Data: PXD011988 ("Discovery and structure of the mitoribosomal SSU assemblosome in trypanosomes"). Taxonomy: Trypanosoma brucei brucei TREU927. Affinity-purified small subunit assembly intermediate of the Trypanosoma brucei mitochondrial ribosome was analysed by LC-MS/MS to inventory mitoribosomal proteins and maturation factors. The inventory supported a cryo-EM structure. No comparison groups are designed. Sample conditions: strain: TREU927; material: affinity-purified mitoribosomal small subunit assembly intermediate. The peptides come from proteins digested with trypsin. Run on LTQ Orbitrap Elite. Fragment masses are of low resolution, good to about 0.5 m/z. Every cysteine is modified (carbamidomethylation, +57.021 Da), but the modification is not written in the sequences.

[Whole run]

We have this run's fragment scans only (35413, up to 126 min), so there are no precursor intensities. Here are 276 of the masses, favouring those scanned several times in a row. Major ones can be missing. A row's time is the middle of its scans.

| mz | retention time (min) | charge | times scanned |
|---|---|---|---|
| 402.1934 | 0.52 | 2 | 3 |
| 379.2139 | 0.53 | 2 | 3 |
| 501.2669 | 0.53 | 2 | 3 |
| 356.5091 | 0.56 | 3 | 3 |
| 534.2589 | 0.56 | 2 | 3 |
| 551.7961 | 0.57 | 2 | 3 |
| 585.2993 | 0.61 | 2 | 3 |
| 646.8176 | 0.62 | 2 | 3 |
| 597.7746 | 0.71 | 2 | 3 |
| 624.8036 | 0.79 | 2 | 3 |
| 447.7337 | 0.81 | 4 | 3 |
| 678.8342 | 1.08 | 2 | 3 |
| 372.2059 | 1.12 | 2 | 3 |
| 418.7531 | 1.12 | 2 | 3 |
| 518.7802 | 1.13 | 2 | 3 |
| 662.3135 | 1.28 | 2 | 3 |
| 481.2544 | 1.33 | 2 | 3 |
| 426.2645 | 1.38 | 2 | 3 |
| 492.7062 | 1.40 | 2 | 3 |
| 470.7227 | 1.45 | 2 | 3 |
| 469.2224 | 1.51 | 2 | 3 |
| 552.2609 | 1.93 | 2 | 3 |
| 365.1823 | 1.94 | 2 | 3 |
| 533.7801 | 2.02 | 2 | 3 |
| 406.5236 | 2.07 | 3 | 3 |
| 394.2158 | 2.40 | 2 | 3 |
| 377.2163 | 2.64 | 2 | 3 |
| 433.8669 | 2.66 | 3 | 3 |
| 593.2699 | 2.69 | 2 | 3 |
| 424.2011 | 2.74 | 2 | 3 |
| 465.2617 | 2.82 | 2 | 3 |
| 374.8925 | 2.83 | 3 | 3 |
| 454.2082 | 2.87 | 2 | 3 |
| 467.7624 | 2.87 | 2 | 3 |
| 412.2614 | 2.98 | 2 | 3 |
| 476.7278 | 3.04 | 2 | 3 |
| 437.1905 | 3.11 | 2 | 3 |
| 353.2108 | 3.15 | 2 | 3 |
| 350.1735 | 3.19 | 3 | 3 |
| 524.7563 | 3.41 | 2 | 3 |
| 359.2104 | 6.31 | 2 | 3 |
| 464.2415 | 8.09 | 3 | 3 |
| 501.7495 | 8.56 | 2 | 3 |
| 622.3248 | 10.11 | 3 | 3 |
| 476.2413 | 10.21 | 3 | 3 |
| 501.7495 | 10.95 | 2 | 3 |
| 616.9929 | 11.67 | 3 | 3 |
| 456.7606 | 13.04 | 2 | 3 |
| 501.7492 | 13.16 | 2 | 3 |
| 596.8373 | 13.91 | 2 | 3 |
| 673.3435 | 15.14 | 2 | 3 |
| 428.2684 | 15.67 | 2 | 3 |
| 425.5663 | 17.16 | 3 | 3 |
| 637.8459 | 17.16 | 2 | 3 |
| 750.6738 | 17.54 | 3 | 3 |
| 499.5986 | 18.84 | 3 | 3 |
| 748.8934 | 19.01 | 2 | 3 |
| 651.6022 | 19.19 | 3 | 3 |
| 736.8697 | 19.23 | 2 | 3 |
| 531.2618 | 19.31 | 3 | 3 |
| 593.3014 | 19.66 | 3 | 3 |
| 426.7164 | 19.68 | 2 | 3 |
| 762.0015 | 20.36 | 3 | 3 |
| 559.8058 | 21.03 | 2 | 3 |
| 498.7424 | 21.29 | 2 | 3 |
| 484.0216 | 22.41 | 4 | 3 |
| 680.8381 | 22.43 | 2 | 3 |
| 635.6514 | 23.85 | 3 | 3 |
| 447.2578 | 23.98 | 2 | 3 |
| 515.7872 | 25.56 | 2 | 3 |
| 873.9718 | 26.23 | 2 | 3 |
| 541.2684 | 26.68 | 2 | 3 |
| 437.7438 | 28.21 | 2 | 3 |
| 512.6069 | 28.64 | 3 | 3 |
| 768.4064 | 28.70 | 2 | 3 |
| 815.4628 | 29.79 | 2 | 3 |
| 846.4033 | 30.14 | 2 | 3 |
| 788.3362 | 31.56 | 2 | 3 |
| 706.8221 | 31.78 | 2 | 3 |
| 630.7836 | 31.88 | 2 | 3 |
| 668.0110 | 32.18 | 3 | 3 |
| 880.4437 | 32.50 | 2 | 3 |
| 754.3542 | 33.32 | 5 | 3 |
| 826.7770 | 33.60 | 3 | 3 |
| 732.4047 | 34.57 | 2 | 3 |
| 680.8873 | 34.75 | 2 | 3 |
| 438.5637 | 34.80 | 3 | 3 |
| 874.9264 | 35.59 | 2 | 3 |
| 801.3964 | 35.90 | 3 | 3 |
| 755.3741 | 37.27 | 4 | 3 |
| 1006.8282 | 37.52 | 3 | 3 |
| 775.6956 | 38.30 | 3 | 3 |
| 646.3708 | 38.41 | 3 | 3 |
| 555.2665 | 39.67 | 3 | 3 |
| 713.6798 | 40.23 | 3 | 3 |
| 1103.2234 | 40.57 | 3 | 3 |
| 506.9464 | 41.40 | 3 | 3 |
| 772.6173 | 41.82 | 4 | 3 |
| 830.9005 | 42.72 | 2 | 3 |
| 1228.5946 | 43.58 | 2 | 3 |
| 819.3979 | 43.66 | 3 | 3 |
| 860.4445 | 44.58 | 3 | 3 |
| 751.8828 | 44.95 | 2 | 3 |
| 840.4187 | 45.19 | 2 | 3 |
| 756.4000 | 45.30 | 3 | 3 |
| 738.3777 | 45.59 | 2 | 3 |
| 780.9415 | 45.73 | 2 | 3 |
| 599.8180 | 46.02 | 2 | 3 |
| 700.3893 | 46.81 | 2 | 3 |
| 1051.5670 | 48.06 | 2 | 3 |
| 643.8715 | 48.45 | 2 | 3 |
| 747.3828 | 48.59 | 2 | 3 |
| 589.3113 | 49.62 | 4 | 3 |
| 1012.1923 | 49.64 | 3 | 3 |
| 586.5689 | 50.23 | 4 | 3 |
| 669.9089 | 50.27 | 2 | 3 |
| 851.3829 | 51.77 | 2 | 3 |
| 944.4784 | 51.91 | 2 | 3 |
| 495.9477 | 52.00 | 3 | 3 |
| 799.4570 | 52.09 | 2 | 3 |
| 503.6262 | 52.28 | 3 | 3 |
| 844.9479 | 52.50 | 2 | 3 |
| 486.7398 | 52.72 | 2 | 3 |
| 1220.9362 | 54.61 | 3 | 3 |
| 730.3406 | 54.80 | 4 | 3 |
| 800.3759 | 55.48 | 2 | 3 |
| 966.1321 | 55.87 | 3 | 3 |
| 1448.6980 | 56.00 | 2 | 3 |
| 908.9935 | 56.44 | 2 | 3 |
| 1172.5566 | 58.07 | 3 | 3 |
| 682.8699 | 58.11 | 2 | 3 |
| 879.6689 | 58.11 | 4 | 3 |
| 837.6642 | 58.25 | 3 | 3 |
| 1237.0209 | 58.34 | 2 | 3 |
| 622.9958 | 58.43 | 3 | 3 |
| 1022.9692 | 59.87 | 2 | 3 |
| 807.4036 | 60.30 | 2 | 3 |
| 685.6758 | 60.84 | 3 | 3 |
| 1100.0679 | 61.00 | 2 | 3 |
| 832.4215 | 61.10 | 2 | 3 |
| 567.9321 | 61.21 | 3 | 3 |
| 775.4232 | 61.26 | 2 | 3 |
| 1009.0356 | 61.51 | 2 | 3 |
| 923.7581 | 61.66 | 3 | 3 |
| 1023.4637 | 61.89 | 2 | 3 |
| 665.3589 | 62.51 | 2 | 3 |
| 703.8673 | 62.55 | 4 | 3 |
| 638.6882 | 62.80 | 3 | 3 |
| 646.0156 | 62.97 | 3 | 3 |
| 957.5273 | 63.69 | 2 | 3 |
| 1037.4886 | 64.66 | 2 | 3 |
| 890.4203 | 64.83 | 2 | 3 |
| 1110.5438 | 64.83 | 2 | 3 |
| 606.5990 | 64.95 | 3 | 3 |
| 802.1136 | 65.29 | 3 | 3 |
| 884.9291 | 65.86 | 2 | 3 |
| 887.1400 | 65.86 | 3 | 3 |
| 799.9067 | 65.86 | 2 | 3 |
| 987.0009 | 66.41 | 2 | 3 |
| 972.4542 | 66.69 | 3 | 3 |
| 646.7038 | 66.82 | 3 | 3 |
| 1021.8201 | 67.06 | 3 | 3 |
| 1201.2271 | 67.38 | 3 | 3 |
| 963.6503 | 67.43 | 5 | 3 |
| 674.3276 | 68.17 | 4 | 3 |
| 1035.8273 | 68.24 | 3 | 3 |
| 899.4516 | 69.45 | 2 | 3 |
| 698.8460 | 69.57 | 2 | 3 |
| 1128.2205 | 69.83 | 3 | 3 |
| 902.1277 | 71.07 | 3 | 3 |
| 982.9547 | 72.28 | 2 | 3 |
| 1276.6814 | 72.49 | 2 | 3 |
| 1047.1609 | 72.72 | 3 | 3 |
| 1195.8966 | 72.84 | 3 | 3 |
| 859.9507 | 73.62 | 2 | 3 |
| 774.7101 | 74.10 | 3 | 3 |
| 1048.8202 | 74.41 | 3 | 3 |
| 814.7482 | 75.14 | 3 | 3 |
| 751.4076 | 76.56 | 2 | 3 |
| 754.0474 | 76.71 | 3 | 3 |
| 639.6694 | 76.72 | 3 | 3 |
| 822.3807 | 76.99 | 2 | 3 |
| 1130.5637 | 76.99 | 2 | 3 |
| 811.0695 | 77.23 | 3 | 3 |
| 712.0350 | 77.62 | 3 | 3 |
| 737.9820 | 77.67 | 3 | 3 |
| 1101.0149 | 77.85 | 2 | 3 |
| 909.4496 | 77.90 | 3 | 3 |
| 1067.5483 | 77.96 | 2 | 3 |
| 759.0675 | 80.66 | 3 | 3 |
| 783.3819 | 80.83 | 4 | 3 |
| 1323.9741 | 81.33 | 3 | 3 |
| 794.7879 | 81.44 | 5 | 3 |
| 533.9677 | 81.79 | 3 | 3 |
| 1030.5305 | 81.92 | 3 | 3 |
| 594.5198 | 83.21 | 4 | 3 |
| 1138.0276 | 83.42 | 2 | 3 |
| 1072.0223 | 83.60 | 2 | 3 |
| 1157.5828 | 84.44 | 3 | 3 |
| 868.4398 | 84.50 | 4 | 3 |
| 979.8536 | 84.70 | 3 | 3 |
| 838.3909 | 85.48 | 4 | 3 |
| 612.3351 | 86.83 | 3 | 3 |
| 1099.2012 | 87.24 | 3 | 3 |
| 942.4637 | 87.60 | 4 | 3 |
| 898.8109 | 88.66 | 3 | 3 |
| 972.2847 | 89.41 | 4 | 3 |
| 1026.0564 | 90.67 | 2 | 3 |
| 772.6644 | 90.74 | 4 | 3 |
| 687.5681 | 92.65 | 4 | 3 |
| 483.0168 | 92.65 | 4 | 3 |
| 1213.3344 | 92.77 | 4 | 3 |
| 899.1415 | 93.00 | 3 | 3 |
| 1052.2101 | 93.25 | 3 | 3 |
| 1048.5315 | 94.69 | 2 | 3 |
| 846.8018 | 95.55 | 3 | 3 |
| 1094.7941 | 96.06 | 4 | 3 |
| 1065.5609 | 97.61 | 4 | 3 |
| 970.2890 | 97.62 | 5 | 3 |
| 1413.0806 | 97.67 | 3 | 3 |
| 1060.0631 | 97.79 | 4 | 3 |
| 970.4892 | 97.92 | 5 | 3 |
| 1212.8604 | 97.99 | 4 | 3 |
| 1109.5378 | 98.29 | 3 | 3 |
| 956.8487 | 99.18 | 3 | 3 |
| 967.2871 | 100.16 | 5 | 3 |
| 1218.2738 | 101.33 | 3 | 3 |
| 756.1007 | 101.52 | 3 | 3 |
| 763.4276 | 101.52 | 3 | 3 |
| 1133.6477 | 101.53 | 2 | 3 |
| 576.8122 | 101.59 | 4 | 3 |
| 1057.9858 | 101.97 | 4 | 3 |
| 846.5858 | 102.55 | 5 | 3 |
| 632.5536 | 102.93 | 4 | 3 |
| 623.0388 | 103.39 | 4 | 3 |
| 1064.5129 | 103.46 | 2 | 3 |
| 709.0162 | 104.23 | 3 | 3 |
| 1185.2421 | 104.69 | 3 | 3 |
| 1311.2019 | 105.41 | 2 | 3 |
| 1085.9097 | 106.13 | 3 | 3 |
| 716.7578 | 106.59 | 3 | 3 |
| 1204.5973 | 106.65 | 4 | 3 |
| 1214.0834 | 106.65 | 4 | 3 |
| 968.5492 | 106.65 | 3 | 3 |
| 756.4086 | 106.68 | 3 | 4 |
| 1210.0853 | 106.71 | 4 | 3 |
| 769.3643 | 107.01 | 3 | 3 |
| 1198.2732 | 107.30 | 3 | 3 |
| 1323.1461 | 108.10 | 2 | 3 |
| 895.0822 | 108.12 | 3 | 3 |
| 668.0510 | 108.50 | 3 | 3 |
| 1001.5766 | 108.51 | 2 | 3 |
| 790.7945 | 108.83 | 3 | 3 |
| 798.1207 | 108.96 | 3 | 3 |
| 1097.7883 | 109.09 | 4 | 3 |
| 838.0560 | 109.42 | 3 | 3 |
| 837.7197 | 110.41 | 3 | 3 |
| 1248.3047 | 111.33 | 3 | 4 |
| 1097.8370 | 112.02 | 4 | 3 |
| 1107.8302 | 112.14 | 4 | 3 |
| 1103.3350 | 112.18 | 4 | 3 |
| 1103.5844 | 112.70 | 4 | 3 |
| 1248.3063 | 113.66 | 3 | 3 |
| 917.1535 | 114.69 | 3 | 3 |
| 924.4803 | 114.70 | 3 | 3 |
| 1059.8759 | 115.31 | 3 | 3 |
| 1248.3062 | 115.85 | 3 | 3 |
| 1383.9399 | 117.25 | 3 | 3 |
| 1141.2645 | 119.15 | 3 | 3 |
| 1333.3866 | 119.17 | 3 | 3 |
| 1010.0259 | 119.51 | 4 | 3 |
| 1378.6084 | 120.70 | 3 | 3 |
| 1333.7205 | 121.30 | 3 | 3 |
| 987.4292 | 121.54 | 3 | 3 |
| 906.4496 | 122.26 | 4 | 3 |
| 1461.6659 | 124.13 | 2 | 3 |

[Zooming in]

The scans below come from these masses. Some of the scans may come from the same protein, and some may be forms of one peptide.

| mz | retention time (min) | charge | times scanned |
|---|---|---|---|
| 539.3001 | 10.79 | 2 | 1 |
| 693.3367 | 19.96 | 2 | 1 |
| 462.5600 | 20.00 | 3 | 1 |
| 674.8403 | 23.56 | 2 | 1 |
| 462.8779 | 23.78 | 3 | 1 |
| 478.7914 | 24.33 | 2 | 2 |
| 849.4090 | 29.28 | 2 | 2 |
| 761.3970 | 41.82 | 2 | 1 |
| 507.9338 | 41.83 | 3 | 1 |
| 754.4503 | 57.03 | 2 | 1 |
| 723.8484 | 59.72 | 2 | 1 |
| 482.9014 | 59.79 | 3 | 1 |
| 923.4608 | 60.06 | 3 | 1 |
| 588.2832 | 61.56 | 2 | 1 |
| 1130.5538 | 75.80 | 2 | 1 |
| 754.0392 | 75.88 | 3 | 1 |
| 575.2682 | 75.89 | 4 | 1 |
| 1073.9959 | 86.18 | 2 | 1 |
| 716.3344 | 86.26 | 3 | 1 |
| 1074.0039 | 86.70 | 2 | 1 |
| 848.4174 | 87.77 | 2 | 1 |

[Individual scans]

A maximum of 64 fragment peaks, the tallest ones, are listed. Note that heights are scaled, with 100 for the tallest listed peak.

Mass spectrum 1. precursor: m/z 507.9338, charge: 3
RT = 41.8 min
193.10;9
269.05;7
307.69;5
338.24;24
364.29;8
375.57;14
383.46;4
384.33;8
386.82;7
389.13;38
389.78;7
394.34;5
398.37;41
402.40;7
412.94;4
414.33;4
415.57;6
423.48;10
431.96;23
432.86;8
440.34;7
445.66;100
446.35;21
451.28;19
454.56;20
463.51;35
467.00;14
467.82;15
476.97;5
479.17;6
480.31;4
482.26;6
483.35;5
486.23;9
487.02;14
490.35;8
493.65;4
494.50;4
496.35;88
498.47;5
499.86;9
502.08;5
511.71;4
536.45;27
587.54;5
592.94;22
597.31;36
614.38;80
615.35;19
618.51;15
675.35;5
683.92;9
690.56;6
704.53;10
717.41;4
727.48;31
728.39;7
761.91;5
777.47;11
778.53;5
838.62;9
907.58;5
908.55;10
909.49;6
Top hit: HMTLNPTLYLYR
Match confidence: 0.99
Fragment matches: y4 2+ 307.69; y2 338.24; y5 2+ 364.29; b7 2+ 398.37; y3 451.28; y7 2+ 463.51; b9 2+ 536.45; b10 2+ 592.94; b5 597.31; y4 614.38; y4 13C 615.35; y10-H2O 2+ 618.51; y11-H2O 2+ 683.92; y5 727.48; y5 13C 728.39; y7-H2O 907.58; b8 908.55; b8 13C 909.49

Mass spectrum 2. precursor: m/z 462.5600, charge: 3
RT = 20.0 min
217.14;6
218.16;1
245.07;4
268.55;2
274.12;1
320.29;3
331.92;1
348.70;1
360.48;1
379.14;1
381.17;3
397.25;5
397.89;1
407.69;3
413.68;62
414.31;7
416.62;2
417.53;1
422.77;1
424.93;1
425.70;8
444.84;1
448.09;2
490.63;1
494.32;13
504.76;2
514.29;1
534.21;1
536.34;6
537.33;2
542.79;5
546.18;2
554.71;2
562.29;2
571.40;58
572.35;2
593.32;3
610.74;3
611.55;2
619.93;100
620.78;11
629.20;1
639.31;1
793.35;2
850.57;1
Top hit: FPGPHGPGPYTMK
Match confidence: 0.99
Fragment matches: a2 217.14; b2 245.07; b5 2+ 268.55; y5 2+ 320.29; y7 2+ 397.25; y12 3+ or b9-H2O 2+ 413.68; y8 2+ 425.70; y9 2+ 494.32; b5 536.34; b5 13C 537.33; y10 2+ 542.79; y11 2+ 571.40; b6 593.32; y12 2+ 619.93; y7 793.35

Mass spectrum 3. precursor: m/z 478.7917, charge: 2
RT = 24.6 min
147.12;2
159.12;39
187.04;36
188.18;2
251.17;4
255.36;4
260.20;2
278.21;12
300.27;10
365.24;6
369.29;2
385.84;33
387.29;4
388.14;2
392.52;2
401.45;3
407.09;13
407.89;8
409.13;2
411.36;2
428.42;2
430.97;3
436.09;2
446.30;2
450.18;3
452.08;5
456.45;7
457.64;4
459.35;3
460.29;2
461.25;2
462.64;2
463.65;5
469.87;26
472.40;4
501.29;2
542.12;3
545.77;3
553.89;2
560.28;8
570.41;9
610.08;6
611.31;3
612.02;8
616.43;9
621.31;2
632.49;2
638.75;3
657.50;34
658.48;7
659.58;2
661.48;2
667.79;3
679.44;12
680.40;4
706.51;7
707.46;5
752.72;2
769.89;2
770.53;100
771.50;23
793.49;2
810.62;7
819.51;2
Top hit: SVLSNPVLK
Match confidence: 0.99
Fragment matches: y1 147.12; a2 159.12; b2 187.04; b3 300.27; b4-H2O 369.29; y7 2+ 385.84; b4 387.29; y4 456.45; prec-H2O 2+ 469.87; b5 501.29; y5 570.41; y6 657.50; y6 13C 658.48; b7-H2O 679.44; y7 770.53; y7 13C 771.50; b8 810.62

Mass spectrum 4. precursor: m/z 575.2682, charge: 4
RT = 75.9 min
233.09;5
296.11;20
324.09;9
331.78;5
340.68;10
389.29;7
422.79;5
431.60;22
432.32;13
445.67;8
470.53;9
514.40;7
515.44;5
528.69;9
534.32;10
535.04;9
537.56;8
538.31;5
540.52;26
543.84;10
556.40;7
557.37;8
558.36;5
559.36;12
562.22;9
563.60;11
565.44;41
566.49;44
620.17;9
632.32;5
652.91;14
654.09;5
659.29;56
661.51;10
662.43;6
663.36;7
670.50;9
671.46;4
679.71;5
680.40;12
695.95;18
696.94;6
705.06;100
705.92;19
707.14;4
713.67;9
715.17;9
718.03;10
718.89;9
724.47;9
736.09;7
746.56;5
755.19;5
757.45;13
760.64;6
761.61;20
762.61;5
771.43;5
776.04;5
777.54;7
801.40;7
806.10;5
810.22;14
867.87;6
Top hit: CYIKDPLSELVNASNDFFK with a potassium ion in place of a proton (+37.956 Da) (unlocalised)
Match confidence: 0.90
Fragment matches: a2 296.11; b2 324.09; b5 2+ 340.68; y4-H2O 538.31; y4 556.40; b4 565.44; y17 3+ 659.29; y11 2+ 661.51; b5-NH3 663.36; y5 670.50; y5 13C 671.46; b5 680.40; y12 2+ 705.06; y18 3+ 713.67; b12 2+ 736.09; y6 757.45; y13 2+ 761.61; b13 2+ 771.43; b6 777.54; y14 2+ 810.22

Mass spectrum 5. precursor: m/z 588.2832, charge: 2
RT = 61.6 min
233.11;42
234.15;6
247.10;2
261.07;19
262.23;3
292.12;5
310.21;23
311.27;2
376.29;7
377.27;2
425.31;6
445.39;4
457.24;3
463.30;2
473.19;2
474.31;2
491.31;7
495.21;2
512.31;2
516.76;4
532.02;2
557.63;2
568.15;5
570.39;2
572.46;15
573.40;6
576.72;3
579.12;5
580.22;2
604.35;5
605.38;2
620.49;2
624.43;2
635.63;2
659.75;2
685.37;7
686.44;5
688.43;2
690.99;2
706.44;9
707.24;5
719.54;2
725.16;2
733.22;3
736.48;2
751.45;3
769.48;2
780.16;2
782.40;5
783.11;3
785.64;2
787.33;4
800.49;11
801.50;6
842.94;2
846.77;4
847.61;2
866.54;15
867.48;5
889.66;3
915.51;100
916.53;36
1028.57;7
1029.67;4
Top hit: FLDDLFDYK
Match confidence: 0.99
Fragment matches: a2 233.11; b2 261.07; y2 310.21; b3 376.29; b3 13C 377.27; y3 425.31; b4-H2O 473.19; b4 491.31; y4 572.46; y4 13C 573.40; b5 604.35; b5 13C 605.38; y5 685.37; b6 751.45; y6-H2O 782.40; y6 800.49; y6 13C 801.50; b7 866.54; b7 13C 867.48; y7 915.51; y7 13C 916.53; y8 1028.57

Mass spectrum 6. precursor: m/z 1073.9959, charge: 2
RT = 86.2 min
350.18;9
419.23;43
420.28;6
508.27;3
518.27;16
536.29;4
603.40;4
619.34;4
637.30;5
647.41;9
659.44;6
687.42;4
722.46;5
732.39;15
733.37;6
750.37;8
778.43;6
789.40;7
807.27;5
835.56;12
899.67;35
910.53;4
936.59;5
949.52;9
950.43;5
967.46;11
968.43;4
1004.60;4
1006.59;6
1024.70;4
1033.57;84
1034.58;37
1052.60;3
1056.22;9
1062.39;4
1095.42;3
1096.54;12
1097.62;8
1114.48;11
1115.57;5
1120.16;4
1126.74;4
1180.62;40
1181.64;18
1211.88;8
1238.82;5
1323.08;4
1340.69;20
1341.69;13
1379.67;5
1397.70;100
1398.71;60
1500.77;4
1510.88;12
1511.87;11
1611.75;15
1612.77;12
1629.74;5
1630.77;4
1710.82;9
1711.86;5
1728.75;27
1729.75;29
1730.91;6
Top hit: YWWTLGCFPTGMEVPFR
Match confidence: 0.99
Fragment matches: b2 350.18; y3 419.23; y3 13C 420.28; a3 508.27; b3-H2O or y4 518.27; b3 536.29; b4-H2O 619.34; b4 637.30; y5 647.41; a5 722.46; b5-H2O 732.39; b5 750.37; y6 778.43; b6-H2O 789.40; y7 835.56; y15 2+ 899.67; y8 936.59; b7-H2O 949.52; b7 967.46; b7 13C 968.43; y9 1033.57; y9 13C 1034.58; b8-H2O 1096.54; b8-H2O 13C 1097.62; b8 1114.48; b8 13C 1115.57; y10 1180.62; y10 13C 1181.64; y11 1340.69; y11 13C 1341.69; y12-H2O 1379.67; y12 1397.70; y12 13C 1398.71; b12 1500.77; y13 1510.88; y13 13C 1511.87; y14 or b13-H2O 1611.75; b13 1629.74; b13 13C 1630.77; b14-H2O 1710.82; b14-H2O 13C 1711.86; b14 1728.75; b14 13C 1729.75

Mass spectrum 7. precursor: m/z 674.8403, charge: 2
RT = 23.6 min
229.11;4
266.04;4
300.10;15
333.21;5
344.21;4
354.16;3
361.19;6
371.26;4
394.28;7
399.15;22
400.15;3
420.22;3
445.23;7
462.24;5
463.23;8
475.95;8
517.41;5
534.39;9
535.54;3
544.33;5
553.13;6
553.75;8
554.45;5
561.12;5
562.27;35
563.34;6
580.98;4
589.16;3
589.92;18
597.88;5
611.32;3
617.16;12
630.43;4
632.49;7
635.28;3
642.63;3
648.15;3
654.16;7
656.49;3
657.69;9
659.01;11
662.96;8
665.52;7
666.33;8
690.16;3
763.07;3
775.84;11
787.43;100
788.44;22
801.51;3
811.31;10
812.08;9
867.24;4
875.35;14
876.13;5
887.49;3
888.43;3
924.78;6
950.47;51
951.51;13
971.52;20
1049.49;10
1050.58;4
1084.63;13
Top hit: AVEVYPEVESAR
Match confidence: 0.99
Fragment matches: y2-NH3 229.11; b3 300.10; y3 333.21; a4 371.26; y7 2+ 394.28; b4 399.15; b4 13C 400.15; y4-NH3 445.23; y4 462.24; a5 534.39; b5 562.27; b5 13C 563.34; y10 2+ 589.92; y7 787.43; b8 887.49; y8 950.47; y8 13C 951.51; y9 1049.49; y9 13C 1050.58

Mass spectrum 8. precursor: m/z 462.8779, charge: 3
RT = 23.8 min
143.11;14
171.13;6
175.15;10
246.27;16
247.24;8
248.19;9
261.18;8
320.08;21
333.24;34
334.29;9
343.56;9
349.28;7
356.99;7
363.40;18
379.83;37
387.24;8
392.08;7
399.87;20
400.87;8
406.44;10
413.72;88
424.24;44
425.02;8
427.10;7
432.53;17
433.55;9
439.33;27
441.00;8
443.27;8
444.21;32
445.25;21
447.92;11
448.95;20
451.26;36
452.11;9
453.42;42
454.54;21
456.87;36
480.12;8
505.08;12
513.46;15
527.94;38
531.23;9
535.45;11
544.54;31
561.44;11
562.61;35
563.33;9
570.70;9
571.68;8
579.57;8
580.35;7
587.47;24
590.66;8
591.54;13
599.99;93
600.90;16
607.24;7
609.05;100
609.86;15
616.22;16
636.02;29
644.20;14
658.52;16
Top hit: AVEVYPEVESAR with a calcium ion in place of two protons (+37.947 Da); the site is not settled
Match confidence: 0.90
Fragment matches: a2 143.11; b2 171.13; y1 175.15; y2 246.27; b3-H2O 320.08; y3 333.24; b6 2+ 349.28; b7 2+ 413.72; prec-H2O 3+ 456.87; b9 2+ 527.94; y5 561.44; y10 2+ 609.05; y11 2+ 658.52

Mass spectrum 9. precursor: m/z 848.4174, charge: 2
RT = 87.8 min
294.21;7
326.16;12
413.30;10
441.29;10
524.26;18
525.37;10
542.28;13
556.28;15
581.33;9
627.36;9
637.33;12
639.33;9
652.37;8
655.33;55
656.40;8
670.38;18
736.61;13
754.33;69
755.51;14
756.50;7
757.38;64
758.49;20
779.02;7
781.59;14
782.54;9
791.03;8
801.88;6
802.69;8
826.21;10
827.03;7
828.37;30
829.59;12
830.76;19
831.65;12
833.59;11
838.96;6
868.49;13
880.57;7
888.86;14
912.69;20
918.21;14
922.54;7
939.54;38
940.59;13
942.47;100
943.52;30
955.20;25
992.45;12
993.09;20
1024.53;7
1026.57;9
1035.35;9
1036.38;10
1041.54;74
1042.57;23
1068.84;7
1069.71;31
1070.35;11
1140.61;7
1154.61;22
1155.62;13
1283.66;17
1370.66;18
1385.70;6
Compared with scan 4, this peptide measures about 602.22 Da lighter. Recurring here: that scan's y4, y5 and y6.
Top hit: DPLSELVNASNDFFK
Match confidence: 0.99
Fragment matches: y2 294.21; b3 326.16; b4 413.30; y3 441.29; b5-H2O 524.26; b5 542.28; y4 556.28; a6 627.36; b6-H2O 637.33; y5-H2O 652.37; b6 655.33; b6 13C 656.40; y5 670.38; b7 754.33; b7 13C 755.51; y6 757.38; y6 13C 758.49; y14 2+ 791.03; y7 828.37; b8 868.49; b9-NH3 922.54; b9 939.54; b9 13C 940.59; y8 942.47; y8 13C 943.52; y9-NH3 1024.53; b10 1026.57; y9 1041.54; y9 13C 1042.57; b11 1140.61; y10 1154.61; y10 13C 1155.62; y11 1283.66; y12 1370.66; b13-NH3 1385.70

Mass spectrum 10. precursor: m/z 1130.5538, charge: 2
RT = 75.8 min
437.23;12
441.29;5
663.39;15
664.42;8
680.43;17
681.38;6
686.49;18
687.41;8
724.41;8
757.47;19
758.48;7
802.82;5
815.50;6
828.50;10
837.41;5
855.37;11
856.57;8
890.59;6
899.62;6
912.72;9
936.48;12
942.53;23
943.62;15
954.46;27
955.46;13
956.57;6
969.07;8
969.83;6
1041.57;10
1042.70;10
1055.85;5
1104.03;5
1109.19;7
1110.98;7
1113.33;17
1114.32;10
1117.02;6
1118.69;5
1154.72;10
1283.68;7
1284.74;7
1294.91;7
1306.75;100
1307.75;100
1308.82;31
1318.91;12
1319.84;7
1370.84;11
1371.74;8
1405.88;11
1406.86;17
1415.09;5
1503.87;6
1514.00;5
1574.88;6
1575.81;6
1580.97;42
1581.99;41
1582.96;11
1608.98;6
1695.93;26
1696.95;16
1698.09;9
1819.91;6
Relative to scan 9, this peptide measures about 564.27 Da heavier. The peaks in common include scan 9's y3, y6, y7, y8, y9, y10, y11 and y12. Moved by the same mass: scan 9's b3 to 890.59 (b7 here), b7 to 1318.91 (b11 here), b9 to 1503.87 (b13 here).
Top hit: CYIKDPLSELVNASNDFFK
Match confidence: 0.99
Fragment matches: b3 437.23; y3 441.29; b5-NH3 663.39; b5-NH3 13C 664.42; b5 680.43; b5 13C 681.38; y6 757.47; y6 13C 758.48; y7 828.50; b7 890.59; y16 2+ 912.72; y8 942.53; y8 13C 943.62; y17 2+ 969.07; y9 1041.57; y10 1154.72; y11 1283.68; y11 13C 1284.74; b11 1318.91; b11 13C 1319.84; y12 1370.84; y12 13C 1371.74; b13 1503.87; y14 1580.97; y14 13C 1581.99; y15 1695.93; y15 13C 1696.95; b16 1819.91

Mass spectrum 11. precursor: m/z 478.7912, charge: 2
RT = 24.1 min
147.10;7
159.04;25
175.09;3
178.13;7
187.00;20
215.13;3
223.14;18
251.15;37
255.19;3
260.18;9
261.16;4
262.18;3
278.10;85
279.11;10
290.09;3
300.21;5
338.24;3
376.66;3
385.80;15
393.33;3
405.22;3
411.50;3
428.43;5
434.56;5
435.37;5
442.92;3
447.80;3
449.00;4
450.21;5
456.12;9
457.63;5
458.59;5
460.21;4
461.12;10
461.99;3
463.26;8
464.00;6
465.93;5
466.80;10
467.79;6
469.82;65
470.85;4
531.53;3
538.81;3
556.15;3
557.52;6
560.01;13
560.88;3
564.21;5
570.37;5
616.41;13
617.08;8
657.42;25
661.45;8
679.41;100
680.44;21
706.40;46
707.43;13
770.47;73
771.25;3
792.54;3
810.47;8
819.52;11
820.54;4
The same precursor as scan 3 and at about the same time. Recurring here: scan 3's b2, b3, b8, y1, y5, y6, y7 and y7 2+.
Top hit: SVLSNPVLK
Match confidence: 0.99
Fragment matches: y1 147.10; a2 159.04; b2 187.00; y2 260.18; b3 300.21; y7 2+ 385.80; prec-H2O 2+ 469.82; y5 570.37; y6 657.42; b7-H2O 679.41; b7-H2O 13C 680.44; y7 770.47; b8-H2O 792.54; b8 810.47

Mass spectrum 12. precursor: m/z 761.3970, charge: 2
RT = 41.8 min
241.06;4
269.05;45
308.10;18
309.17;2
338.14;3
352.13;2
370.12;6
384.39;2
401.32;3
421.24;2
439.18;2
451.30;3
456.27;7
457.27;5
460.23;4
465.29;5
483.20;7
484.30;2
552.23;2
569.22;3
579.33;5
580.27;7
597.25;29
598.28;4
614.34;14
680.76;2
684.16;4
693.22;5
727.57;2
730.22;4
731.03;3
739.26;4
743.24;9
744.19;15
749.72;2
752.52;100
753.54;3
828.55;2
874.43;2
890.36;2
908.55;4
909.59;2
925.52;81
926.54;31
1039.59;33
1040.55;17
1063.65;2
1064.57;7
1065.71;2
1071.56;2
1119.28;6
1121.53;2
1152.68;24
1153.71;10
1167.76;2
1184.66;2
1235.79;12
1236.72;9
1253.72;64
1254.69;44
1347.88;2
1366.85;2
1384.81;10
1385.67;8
Same neutral mass as scan 1, at another charge and at about the same time. Shared peaks include that scan's b5, y2, y3, y4 and y5.
Top hit: HMTLNPTLYLYR
Match confidence: 0.99
Fragment matches: a2 241.06; b2 269.05; y2 338.14; b3-H2O 352.13; b3 370.12; y3 451.30; b4-H2O 465.29; b4 483.20; b4 13C 484.30; a5 569.22; b5-H2O 579.33; b5-NH3 580.27; b5 597.25; b5 13C 598.28; y4 614.34; y5 727.57; prec-H2O 2+ 752.52; y6 828.55; y7 925.52; y7 13C 926.54; y8 1039.59; y8 13C 1040.55; b9 1071.56; y9 1152.68; y9 13C 1153.71; b10 1184.66; y10 1253.72; y10 13C 1254.69; y11-H2O 1366.85; y11 1384.81; y11 13C 1385.67

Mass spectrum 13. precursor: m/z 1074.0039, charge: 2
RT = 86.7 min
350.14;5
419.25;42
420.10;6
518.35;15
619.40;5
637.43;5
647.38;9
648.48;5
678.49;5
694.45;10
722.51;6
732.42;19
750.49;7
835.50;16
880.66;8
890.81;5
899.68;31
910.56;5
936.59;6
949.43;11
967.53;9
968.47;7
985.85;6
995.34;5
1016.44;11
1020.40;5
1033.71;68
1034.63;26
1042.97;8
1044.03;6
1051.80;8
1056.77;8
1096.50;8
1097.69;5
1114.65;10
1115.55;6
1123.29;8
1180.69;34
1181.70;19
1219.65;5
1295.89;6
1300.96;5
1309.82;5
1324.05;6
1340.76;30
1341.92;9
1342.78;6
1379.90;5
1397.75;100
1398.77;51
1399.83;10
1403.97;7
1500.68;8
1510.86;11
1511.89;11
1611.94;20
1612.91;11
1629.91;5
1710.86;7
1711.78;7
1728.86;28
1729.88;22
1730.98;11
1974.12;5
Same precursor as scan 6. The peaks in common include that scan's y7, y8, y9, y10, y11, y12, y13 and y15 2+.
Top hit: YWWTLGCFPTGMEVPFR
Match confidence: 0.90
Fragment matches: b2 350.14; y3 419.25; y3 13C 420.10; b3-H2O or y4 518.35; b4-H2O 619.40; b4 637.43; y5 647.38; y5 13C 648.48; a5 722.51; b5-H2O 732.42; b5 750.49; y7 835.50; y15 2+ 899.68; y8 936.59; b7-H2O 949.43; b7 967.53; b7 13C 968.47; y9 1033.71; y9 13C 1034.63; b8-H2O 1096.50; b8-H2O 13C 1097.69; b8 1114.65; b8 13C 1115.55; y10 1180.69; y10 13C 1181.70; y11 1340.76; y11 13C 1341.92; y12 1397.75; y12 13C 1398.77; b12 1500.68; y13 1510.86; y13 13C 1511.89; y14 1611.94; y14 13C 1612.91; b13 1629.91; b14-H2O 1710.86; b14-H2O 13C 1711.78; b14 1728.86; b14 13C 1729.88

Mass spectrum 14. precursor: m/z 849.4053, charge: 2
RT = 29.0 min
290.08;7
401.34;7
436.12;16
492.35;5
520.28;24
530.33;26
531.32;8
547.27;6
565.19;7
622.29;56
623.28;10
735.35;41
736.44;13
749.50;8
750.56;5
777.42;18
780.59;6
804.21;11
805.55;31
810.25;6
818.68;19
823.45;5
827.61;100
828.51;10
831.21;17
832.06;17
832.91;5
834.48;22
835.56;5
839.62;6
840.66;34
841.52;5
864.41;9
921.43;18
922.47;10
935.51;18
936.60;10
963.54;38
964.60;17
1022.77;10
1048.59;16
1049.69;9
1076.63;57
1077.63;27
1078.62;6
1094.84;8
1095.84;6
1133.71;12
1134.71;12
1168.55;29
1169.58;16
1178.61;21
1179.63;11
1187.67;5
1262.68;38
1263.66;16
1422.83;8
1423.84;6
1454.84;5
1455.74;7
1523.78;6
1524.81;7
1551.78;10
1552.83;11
Top hit: SRFEGSLSVLGECEK
Match confidence: 0.90
Fragment matches: y3 436.12; a4 492.35; b4 520.28; y4-H2O 547.27; y4 565.19; y5 622.29; y5 13C 623.28; y6 735.35; y6 13C 736.44; b7 777.42; y7 834.48; y7 13C 835.56; prec-H2O 2+ 840.66; b8 864.41; y8 921.43; y8 13C 922.47; a9 935.51; b9 963.54; b9 13C 964.60; a10 1048.59; b10 1076.63; b10 13C 1077.63; b11 1133.71; y11 1178.61; y11 13C 1179.63; b12 1262.68; b12 13C 1263.66; b13 1422.83; b13 13C 1423.84; y13 1454.84; a14 1523.78; b14 1551.78; b14 13C 1552.83

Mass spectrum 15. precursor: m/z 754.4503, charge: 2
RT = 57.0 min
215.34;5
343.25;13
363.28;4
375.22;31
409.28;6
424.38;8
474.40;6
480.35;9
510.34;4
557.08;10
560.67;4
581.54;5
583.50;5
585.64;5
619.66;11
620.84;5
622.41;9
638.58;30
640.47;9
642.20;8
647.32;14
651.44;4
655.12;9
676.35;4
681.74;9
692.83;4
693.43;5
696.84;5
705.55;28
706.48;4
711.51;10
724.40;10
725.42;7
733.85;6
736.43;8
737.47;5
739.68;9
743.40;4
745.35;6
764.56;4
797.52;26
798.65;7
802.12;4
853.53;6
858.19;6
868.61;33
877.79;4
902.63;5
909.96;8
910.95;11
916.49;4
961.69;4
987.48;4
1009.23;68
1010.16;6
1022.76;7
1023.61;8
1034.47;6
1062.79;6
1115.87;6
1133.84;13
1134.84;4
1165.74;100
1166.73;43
Top hit: TLQPSIAPLLVPMK
Match confidence: 0.90
Fragment matches: b2 215.34; b3 343.25; y3 375.22; y4 474.40; b5-NH3 510.34; y11 2+ 583.50; b6-H2O 622.41; y12-H2O 2+ 638.58; b6 640.47; y12 2+ 647.32; b7-H2O 693.43; b7 711.51; y7 797.52; y7 13C 798.65; y8 868.61; b11-H2O 1115.87; b11 1133.84; b11 13C 1134.84; y11 1165.74; y11 13C 1166.73

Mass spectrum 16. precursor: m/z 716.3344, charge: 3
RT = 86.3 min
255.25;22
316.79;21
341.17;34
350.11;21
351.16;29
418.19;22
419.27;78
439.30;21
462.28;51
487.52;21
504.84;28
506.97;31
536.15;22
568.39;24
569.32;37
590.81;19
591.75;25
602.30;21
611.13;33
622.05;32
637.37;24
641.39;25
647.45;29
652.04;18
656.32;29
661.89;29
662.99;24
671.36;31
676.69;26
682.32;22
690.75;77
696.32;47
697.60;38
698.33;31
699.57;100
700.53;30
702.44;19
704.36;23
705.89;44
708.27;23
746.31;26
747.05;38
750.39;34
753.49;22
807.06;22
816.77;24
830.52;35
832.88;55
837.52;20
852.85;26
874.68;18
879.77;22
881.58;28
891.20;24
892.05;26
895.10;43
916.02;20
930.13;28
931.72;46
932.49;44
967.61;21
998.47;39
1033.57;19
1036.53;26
Same neutral mass as scan 6, in a different charge state and at about the same time. Shared peaks include that scan's b2, b3, b4, b5, b7, y3, y5 and y9.
Top hit: YWWTLGCFPTGMEVPFR
Match confidence: 0.98
Fragment matches: b2 350.11; y7 2+ 418.19; y3 419.27; b3 536.15; y10 2+ 590.81; b4 637.37; y5 647.45; y12 2+ 699.57; b5 750.39; b7 967.61; y9 1033.57

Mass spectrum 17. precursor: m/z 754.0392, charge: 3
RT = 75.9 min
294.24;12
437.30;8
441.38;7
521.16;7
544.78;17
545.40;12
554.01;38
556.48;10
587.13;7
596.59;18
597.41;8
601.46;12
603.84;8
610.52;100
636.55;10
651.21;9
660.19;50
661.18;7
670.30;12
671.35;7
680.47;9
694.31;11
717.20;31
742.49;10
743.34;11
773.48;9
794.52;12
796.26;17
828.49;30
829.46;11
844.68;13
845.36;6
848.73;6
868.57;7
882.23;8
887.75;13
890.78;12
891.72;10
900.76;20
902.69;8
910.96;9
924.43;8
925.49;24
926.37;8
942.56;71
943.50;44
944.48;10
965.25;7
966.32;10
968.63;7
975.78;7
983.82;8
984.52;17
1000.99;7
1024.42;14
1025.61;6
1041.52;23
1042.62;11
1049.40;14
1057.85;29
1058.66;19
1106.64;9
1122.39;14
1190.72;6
The same neutral mass as scan 10, in a different charge state and at about the same time. Shared peaks include scan 10's b3, b5, y3, y7, y8 and y9.
Top hit: CYIKDPLSELVNASNDFFK
Match confidence: 0.99
Fragment matches: y2 294.24; b3 437.30; y3 441.38; b9 2+ 554.01; y4 556.48; b10-H2O 2+ 601.46; b10 2+ 610.52; b11 2+ 660.19; y5 670.30; b5 680.47; b12 2+ 717.20; y13 2+ 742.49; b14 2+ 796.26; y7 828.49; y7 13C 829.46; y15 2+ 848.73; y8-H2O 924.43; y8-NH3 925.49; y8-NH3 13C 926.37; y8 942.56; y8 13C 943.50; y9 1041.52; y9 13C 1042.62; b18 2+ 1057.85; b9 1106.64

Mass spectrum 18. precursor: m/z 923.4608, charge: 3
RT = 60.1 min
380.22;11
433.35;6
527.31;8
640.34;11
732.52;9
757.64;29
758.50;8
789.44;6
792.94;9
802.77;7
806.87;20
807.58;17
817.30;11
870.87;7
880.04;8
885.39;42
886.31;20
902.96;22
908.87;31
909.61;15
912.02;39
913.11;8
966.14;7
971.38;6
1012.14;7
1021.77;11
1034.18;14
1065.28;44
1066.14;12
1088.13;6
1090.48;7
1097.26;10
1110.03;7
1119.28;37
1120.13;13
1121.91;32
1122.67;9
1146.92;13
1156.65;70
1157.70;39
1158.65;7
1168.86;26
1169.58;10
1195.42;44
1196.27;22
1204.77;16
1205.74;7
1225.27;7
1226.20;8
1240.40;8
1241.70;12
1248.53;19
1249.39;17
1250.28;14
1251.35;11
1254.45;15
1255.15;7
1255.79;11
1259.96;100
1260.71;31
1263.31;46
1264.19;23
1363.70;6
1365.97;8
Top hit: LHEFLSTYQQEHVPVEVEEWLR
Match confidence: 0.90
Fragment matches: b3 380.22; b4 527.31; b5 640.34; y5 732.52; b12 2+ 757.64; b13 2+ 806.87; y16 2+ 1021.77; y17 2+ 1065.28; y18 2+ 1121.91; y9 1156.65; y9 13C 1157.70; y19 2+ 1195.42; y10 1255.79; y20 2+ 1259.96

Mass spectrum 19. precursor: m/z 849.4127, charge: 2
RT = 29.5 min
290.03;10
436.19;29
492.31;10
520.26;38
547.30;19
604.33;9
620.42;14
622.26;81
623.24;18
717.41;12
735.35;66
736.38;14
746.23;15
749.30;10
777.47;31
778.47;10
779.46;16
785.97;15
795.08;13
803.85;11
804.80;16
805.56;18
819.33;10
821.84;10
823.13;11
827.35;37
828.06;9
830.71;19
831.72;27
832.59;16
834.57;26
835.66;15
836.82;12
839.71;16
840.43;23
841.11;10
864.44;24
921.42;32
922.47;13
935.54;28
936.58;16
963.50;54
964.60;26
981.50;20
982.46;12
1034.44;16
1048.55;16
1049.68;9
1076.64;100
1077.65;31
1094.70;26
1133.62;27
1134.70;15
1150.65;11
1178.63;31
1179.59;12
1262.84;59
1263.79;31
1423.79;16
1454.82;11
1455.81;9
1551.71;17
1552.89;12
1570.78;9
Same precursor as scan 14. The peaks in common include scan 14's b14, y3, y5, y6, y7, y8, y11 and y13.
Top hit: SRFEGSLSVLGECEK
Match confidence: 0.99
Fragment matches: y3 436.19; a4 492.31; b4 520.26; y4-H2O 547.30; y5-H2O 604.33; y5 622.26; y5 13C 623.24; y6-H2O 717.41; y6 735.35; y6 13C 736.38; b7 777.47; b7 13C 778.47; y7 834.57; y7 13C 835.66; prec-H2O 2+ 840.43; b8 864.44; y8 921.42; y8 13C 922.47; a9 935.54; b9 963.50; b9 13C 964.60; y9 1034.44; a10 1048.55; b10 1076.64; b10 13C 1077.65; b11 1133.62; b11 13C 1134.70; y11 1178.63; y11 13C 1179.59; b12 1262.84; b12 13C 1263.79; y13 1454.82; y13 13C 1455.81; b14 1551.71; b14 13C 1552.89

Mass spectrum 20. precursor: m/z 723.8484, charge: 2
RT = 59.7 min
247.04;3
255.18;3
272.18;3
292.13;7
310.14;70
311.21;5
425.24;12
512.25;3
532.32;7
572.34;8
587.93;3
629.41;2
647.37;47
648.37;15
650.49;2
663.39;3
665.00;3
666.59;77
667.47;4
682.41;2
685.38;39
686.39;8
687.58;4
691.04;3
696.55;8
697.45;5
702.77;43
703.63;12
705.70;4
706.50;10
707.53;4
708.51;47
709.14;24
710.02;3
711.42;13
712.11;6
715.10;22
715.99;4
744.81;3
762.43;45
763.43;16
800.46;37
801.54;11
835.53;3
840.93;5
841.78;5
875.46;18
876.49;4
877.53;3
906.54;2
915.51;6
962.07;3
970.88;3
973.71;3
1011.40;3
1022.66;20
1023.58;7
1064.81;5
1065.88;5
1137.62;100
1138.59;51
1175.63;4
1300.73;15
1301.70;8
Against scan 5, the neutral mass is about 271.13 Da heavier. Recurring here: that scan's y2, y3, y4, y5, y6 and y7. Moved by the same mass: that scan's b2 to 532.32 (b4 here), b3 to 647.37 (b5 here), b4 to 762.43 (b6 here), b5 to 875.46 (b7 here), b6 to 1022.66 (b8 here).
Top hit: DRFLDDLFDYK
Match confidence: 0.99
Fragment matches: b2-NH3 255.18; b2 272.18; y2 310.14; y3 425.24; b4 532.32; y4 572.34; b5-H2O 629.41; b5 647.37; b5 13C 648.37; y10 2+ 666.59; y5 685.38; y5 13C 686.39; prec-H2O 2+ 715.10; b6 762.43; b6 13C 763.43; y6 800.46; y6 13C 801.54; b7 875.46; b7 13C 876.49; y7 915.51; b8 1022.66; b8 13C 1023.58; b9 1137.62; b9 13C 1138.59; y9 1175.63; b10 1300.73; b10 13C 1301.70

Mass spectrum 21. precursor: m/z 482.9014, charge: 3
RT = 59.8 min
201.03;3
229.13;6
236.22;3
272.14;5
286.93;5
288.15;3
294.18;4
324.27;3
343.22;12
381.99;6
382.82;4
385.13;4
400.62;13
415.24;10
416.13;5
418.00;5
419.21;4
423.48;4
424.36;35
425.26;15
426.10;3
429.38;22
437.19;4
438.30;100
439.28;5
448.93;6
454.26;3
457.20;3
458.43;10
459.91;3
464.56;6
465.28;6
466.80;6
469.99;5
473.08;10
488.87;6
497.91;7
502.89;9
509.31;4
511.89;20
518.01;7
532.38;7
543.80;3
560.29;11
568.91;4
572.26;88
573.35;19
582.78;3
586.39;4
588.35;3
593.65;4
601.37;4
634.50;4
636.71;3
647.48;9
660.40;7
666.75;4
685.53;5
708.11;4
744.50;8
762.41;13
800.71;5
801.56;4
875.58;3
Same neutral mass as scan 20, at another charge and at about the same time. Recurring here: that scan's b2, b4, b5, b6, b7, y3 and y4.
Top hit: DRFLDDLFDYK
Match confidence: 0.99
Fragment matches: b2 272.14; b5 2+ 324.27; y5 2+ 343.22; y6 2+ 400.62; y3 425.26; y3 13C 426.10; b7-H2O 2+ 429.38; b7 2+ 438.30; y7 2+ 458.43; b8-H2O 2+ 502.89; b8 2+ 511.89; b4 532.38; b9-H2O 2+ 560.29; y4 572.26; y4 13C 573.35; y9 2+ 588.35; b5 647.48; b6 762.41; b7 875.58

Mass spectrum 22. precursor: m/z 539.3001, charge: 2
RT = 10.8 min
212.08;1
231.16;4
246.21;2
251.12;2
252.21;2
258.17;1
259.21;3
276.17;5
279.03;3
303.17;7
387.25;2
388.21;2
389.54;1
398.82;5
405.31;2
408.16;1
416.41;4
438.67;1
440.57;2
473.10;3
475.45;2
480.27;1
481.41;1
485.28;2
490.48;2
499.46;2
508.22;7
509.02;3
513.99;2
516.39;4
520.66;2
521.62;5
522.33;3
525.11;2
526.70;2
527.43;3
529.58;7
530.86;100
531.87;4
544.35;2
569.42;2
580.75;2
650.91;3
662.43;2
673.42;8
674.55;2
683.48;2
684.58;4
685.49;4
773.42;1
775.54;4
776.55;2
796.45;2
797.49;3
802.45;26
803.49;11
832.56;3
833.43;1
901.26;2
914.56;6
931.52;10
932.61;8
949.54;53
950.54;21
Top hit: KFEEQLGVK
Match confidence: 0.99
Fragment matches: b2-NH3 259.21; b2 276.17; y3 303.17; b3-NH3 388.21; b3 405.31; y4 416.41; y8 2+ 475.45; b4-H2O 516.39; y5-NH3 527.43; y6 673.42; y6 13C 674.55; b6 775.54; b6 13C 776.55; y7 802.45; y7 13C 803.49; b7 832.56; b7 13C 833.43; b8-NH3 914.56; b8 931.52; y8 949.54; y8 13C 950.54

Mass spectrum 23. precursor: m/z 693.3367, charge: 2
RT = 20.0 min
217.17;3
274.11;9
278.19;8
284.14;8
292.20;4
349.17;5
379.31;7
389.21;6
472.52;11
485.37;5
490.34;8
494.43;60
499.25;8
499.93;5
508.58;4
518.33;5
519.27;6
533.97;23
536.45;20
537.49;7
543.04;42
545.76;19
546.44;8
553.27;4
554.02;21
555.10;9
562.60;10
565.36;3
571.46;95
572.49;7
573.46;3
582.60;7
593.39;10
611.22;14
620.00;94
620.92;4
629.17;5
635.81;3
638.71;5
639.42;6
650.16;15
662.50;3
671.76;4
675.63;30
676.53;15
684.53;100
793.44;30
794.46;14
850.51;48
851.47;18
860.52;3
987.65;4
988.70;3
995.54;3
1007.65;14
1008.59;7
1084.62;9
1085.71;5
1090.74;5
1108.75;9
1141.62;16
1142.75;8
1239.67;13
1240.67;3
The same neutral mass as scan 2, in a different charge state and at about the same time. Recurring here: scan 2's b5, b6, y7, y9 2+, y10 2+, y11 2+ and y12 2+.
Top hit: FPGPHGPGPYTMK
Match confidence: 0.99
Fragment matches: a2 217.17; a3 274.11; y2 278.19; b3-H2O 284.14; y3 379.31; y9-H2O 2+ 485.37; y9 2+ 494.43; b5-H2O 518.33; y10-H2O 2+ 533.97; b5 536.45; b5 13C 537.49; y10 2+ 543.04; y11-H2O 2+ 562.60; a6 565.36; y11 2+ 571.46; b6 593.39; y12 2+ 620.00; y5 639.42; a7 662.50; prec-H2O 2+ 684.53; y7 793.44; y7 13C 794.46; y8 850.51; y8 13C 851.47; y9 987.65; y9 13C 988.70; b10 1007.65; b10 13C 1008.59; y10 1084.62; y10 13C 1085.71; b11-H2O 1090.74; b11 1108.75; y11 1141.62; y11 13C 1142.75; b12 1239.67; b12 13C 1240.67

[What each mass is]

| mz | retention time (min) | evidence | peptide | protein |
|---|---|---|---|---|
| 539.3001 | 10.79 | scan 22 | KFEEQLGVK | Tb07.28B13.610 |
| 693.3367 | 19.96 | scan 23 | FPGPHGPGPYTMK | Tb07.28B13.610 |
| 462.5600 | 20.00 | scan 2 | FPGPHGPGPYTMK | Tb07.28B13.610 |
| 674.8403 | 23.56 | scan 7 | AVEVYPEVESAR | Tb07.28B13.610 |
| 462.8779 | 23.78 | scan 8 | AVEVYPEVESAR + a calcium ion in place of two protons (+37.947 Da) (site open) | Tb07.28B13.610 |
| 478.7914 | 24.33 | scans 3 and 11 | SVLSNPVLK | Tb07.28B13.610 |
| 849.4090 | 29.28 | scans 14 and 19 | SRFEGSLSVLGECEK | Tb07.28B13.610 |
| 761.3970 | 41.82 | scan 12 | HMTLNPTLYLYR | Tb07.28B13.610 |
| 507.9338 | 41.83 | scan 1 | HMTLNPTLYLYR | Tb07.28B13.610 |
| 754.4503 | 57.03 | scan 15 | TLQPSIAPLLVPMK | Tb07.28B13.610 |
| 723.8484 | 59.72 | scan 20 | DRFLDDLFDYK | Tb07.28B13.610 |
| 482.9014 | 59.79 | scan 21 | DRFLDDLFDYK | Tb07.28B13.610 |
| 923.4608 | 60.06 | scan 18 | LHEFLSTYQQEHVPVEVEEWLR | Tb07.28B13.610 |
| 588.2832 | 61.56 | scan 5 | FLDDLFDYK | Tb07.28B13.610 |
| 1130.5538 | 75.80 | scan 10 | CYIKDPLSELVNASNDFFK | Tb07.28B13.610 |
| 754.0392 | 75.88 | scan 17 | CYIKDPLSELVNASNDFFK | Tb07.28B13.610 |
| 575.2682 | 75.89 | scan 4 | CYIKDPLSELVNASNDFFK, carrying a potassium ion in place of a proton (+37.956 Da) at an undetermined site | Tb07.28B13.610 |
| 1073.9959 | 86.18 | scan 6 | YWWTLGCFPTGMEVPFR | Tb07.28B13.610 |
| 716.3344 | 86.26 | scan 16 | YWWTLGCFPTGMEVPFR | Tb07.28B13.610 |
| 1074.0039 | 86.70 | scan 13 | YWWTLGCFPTGMEVPFR | Tb07.28B13.610 |
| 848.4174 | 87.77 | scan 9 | DPLSELVNASNDFFK | Tb07.28B13.610 |

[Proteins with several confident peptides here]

- Scans 1, 2, 3, 4, 5, 6, 7, 8, 9, 10, 11, 12, 13, 14, 15, 16, 17, 18, 19, 20, 21, 22 and 23: 13 peptides of Uncharacterized protein (Tb07.28B13.610, Q57WG1). These scans cover residues 25-119, 123-145, 153-172 and 189-203 of its 449 residues.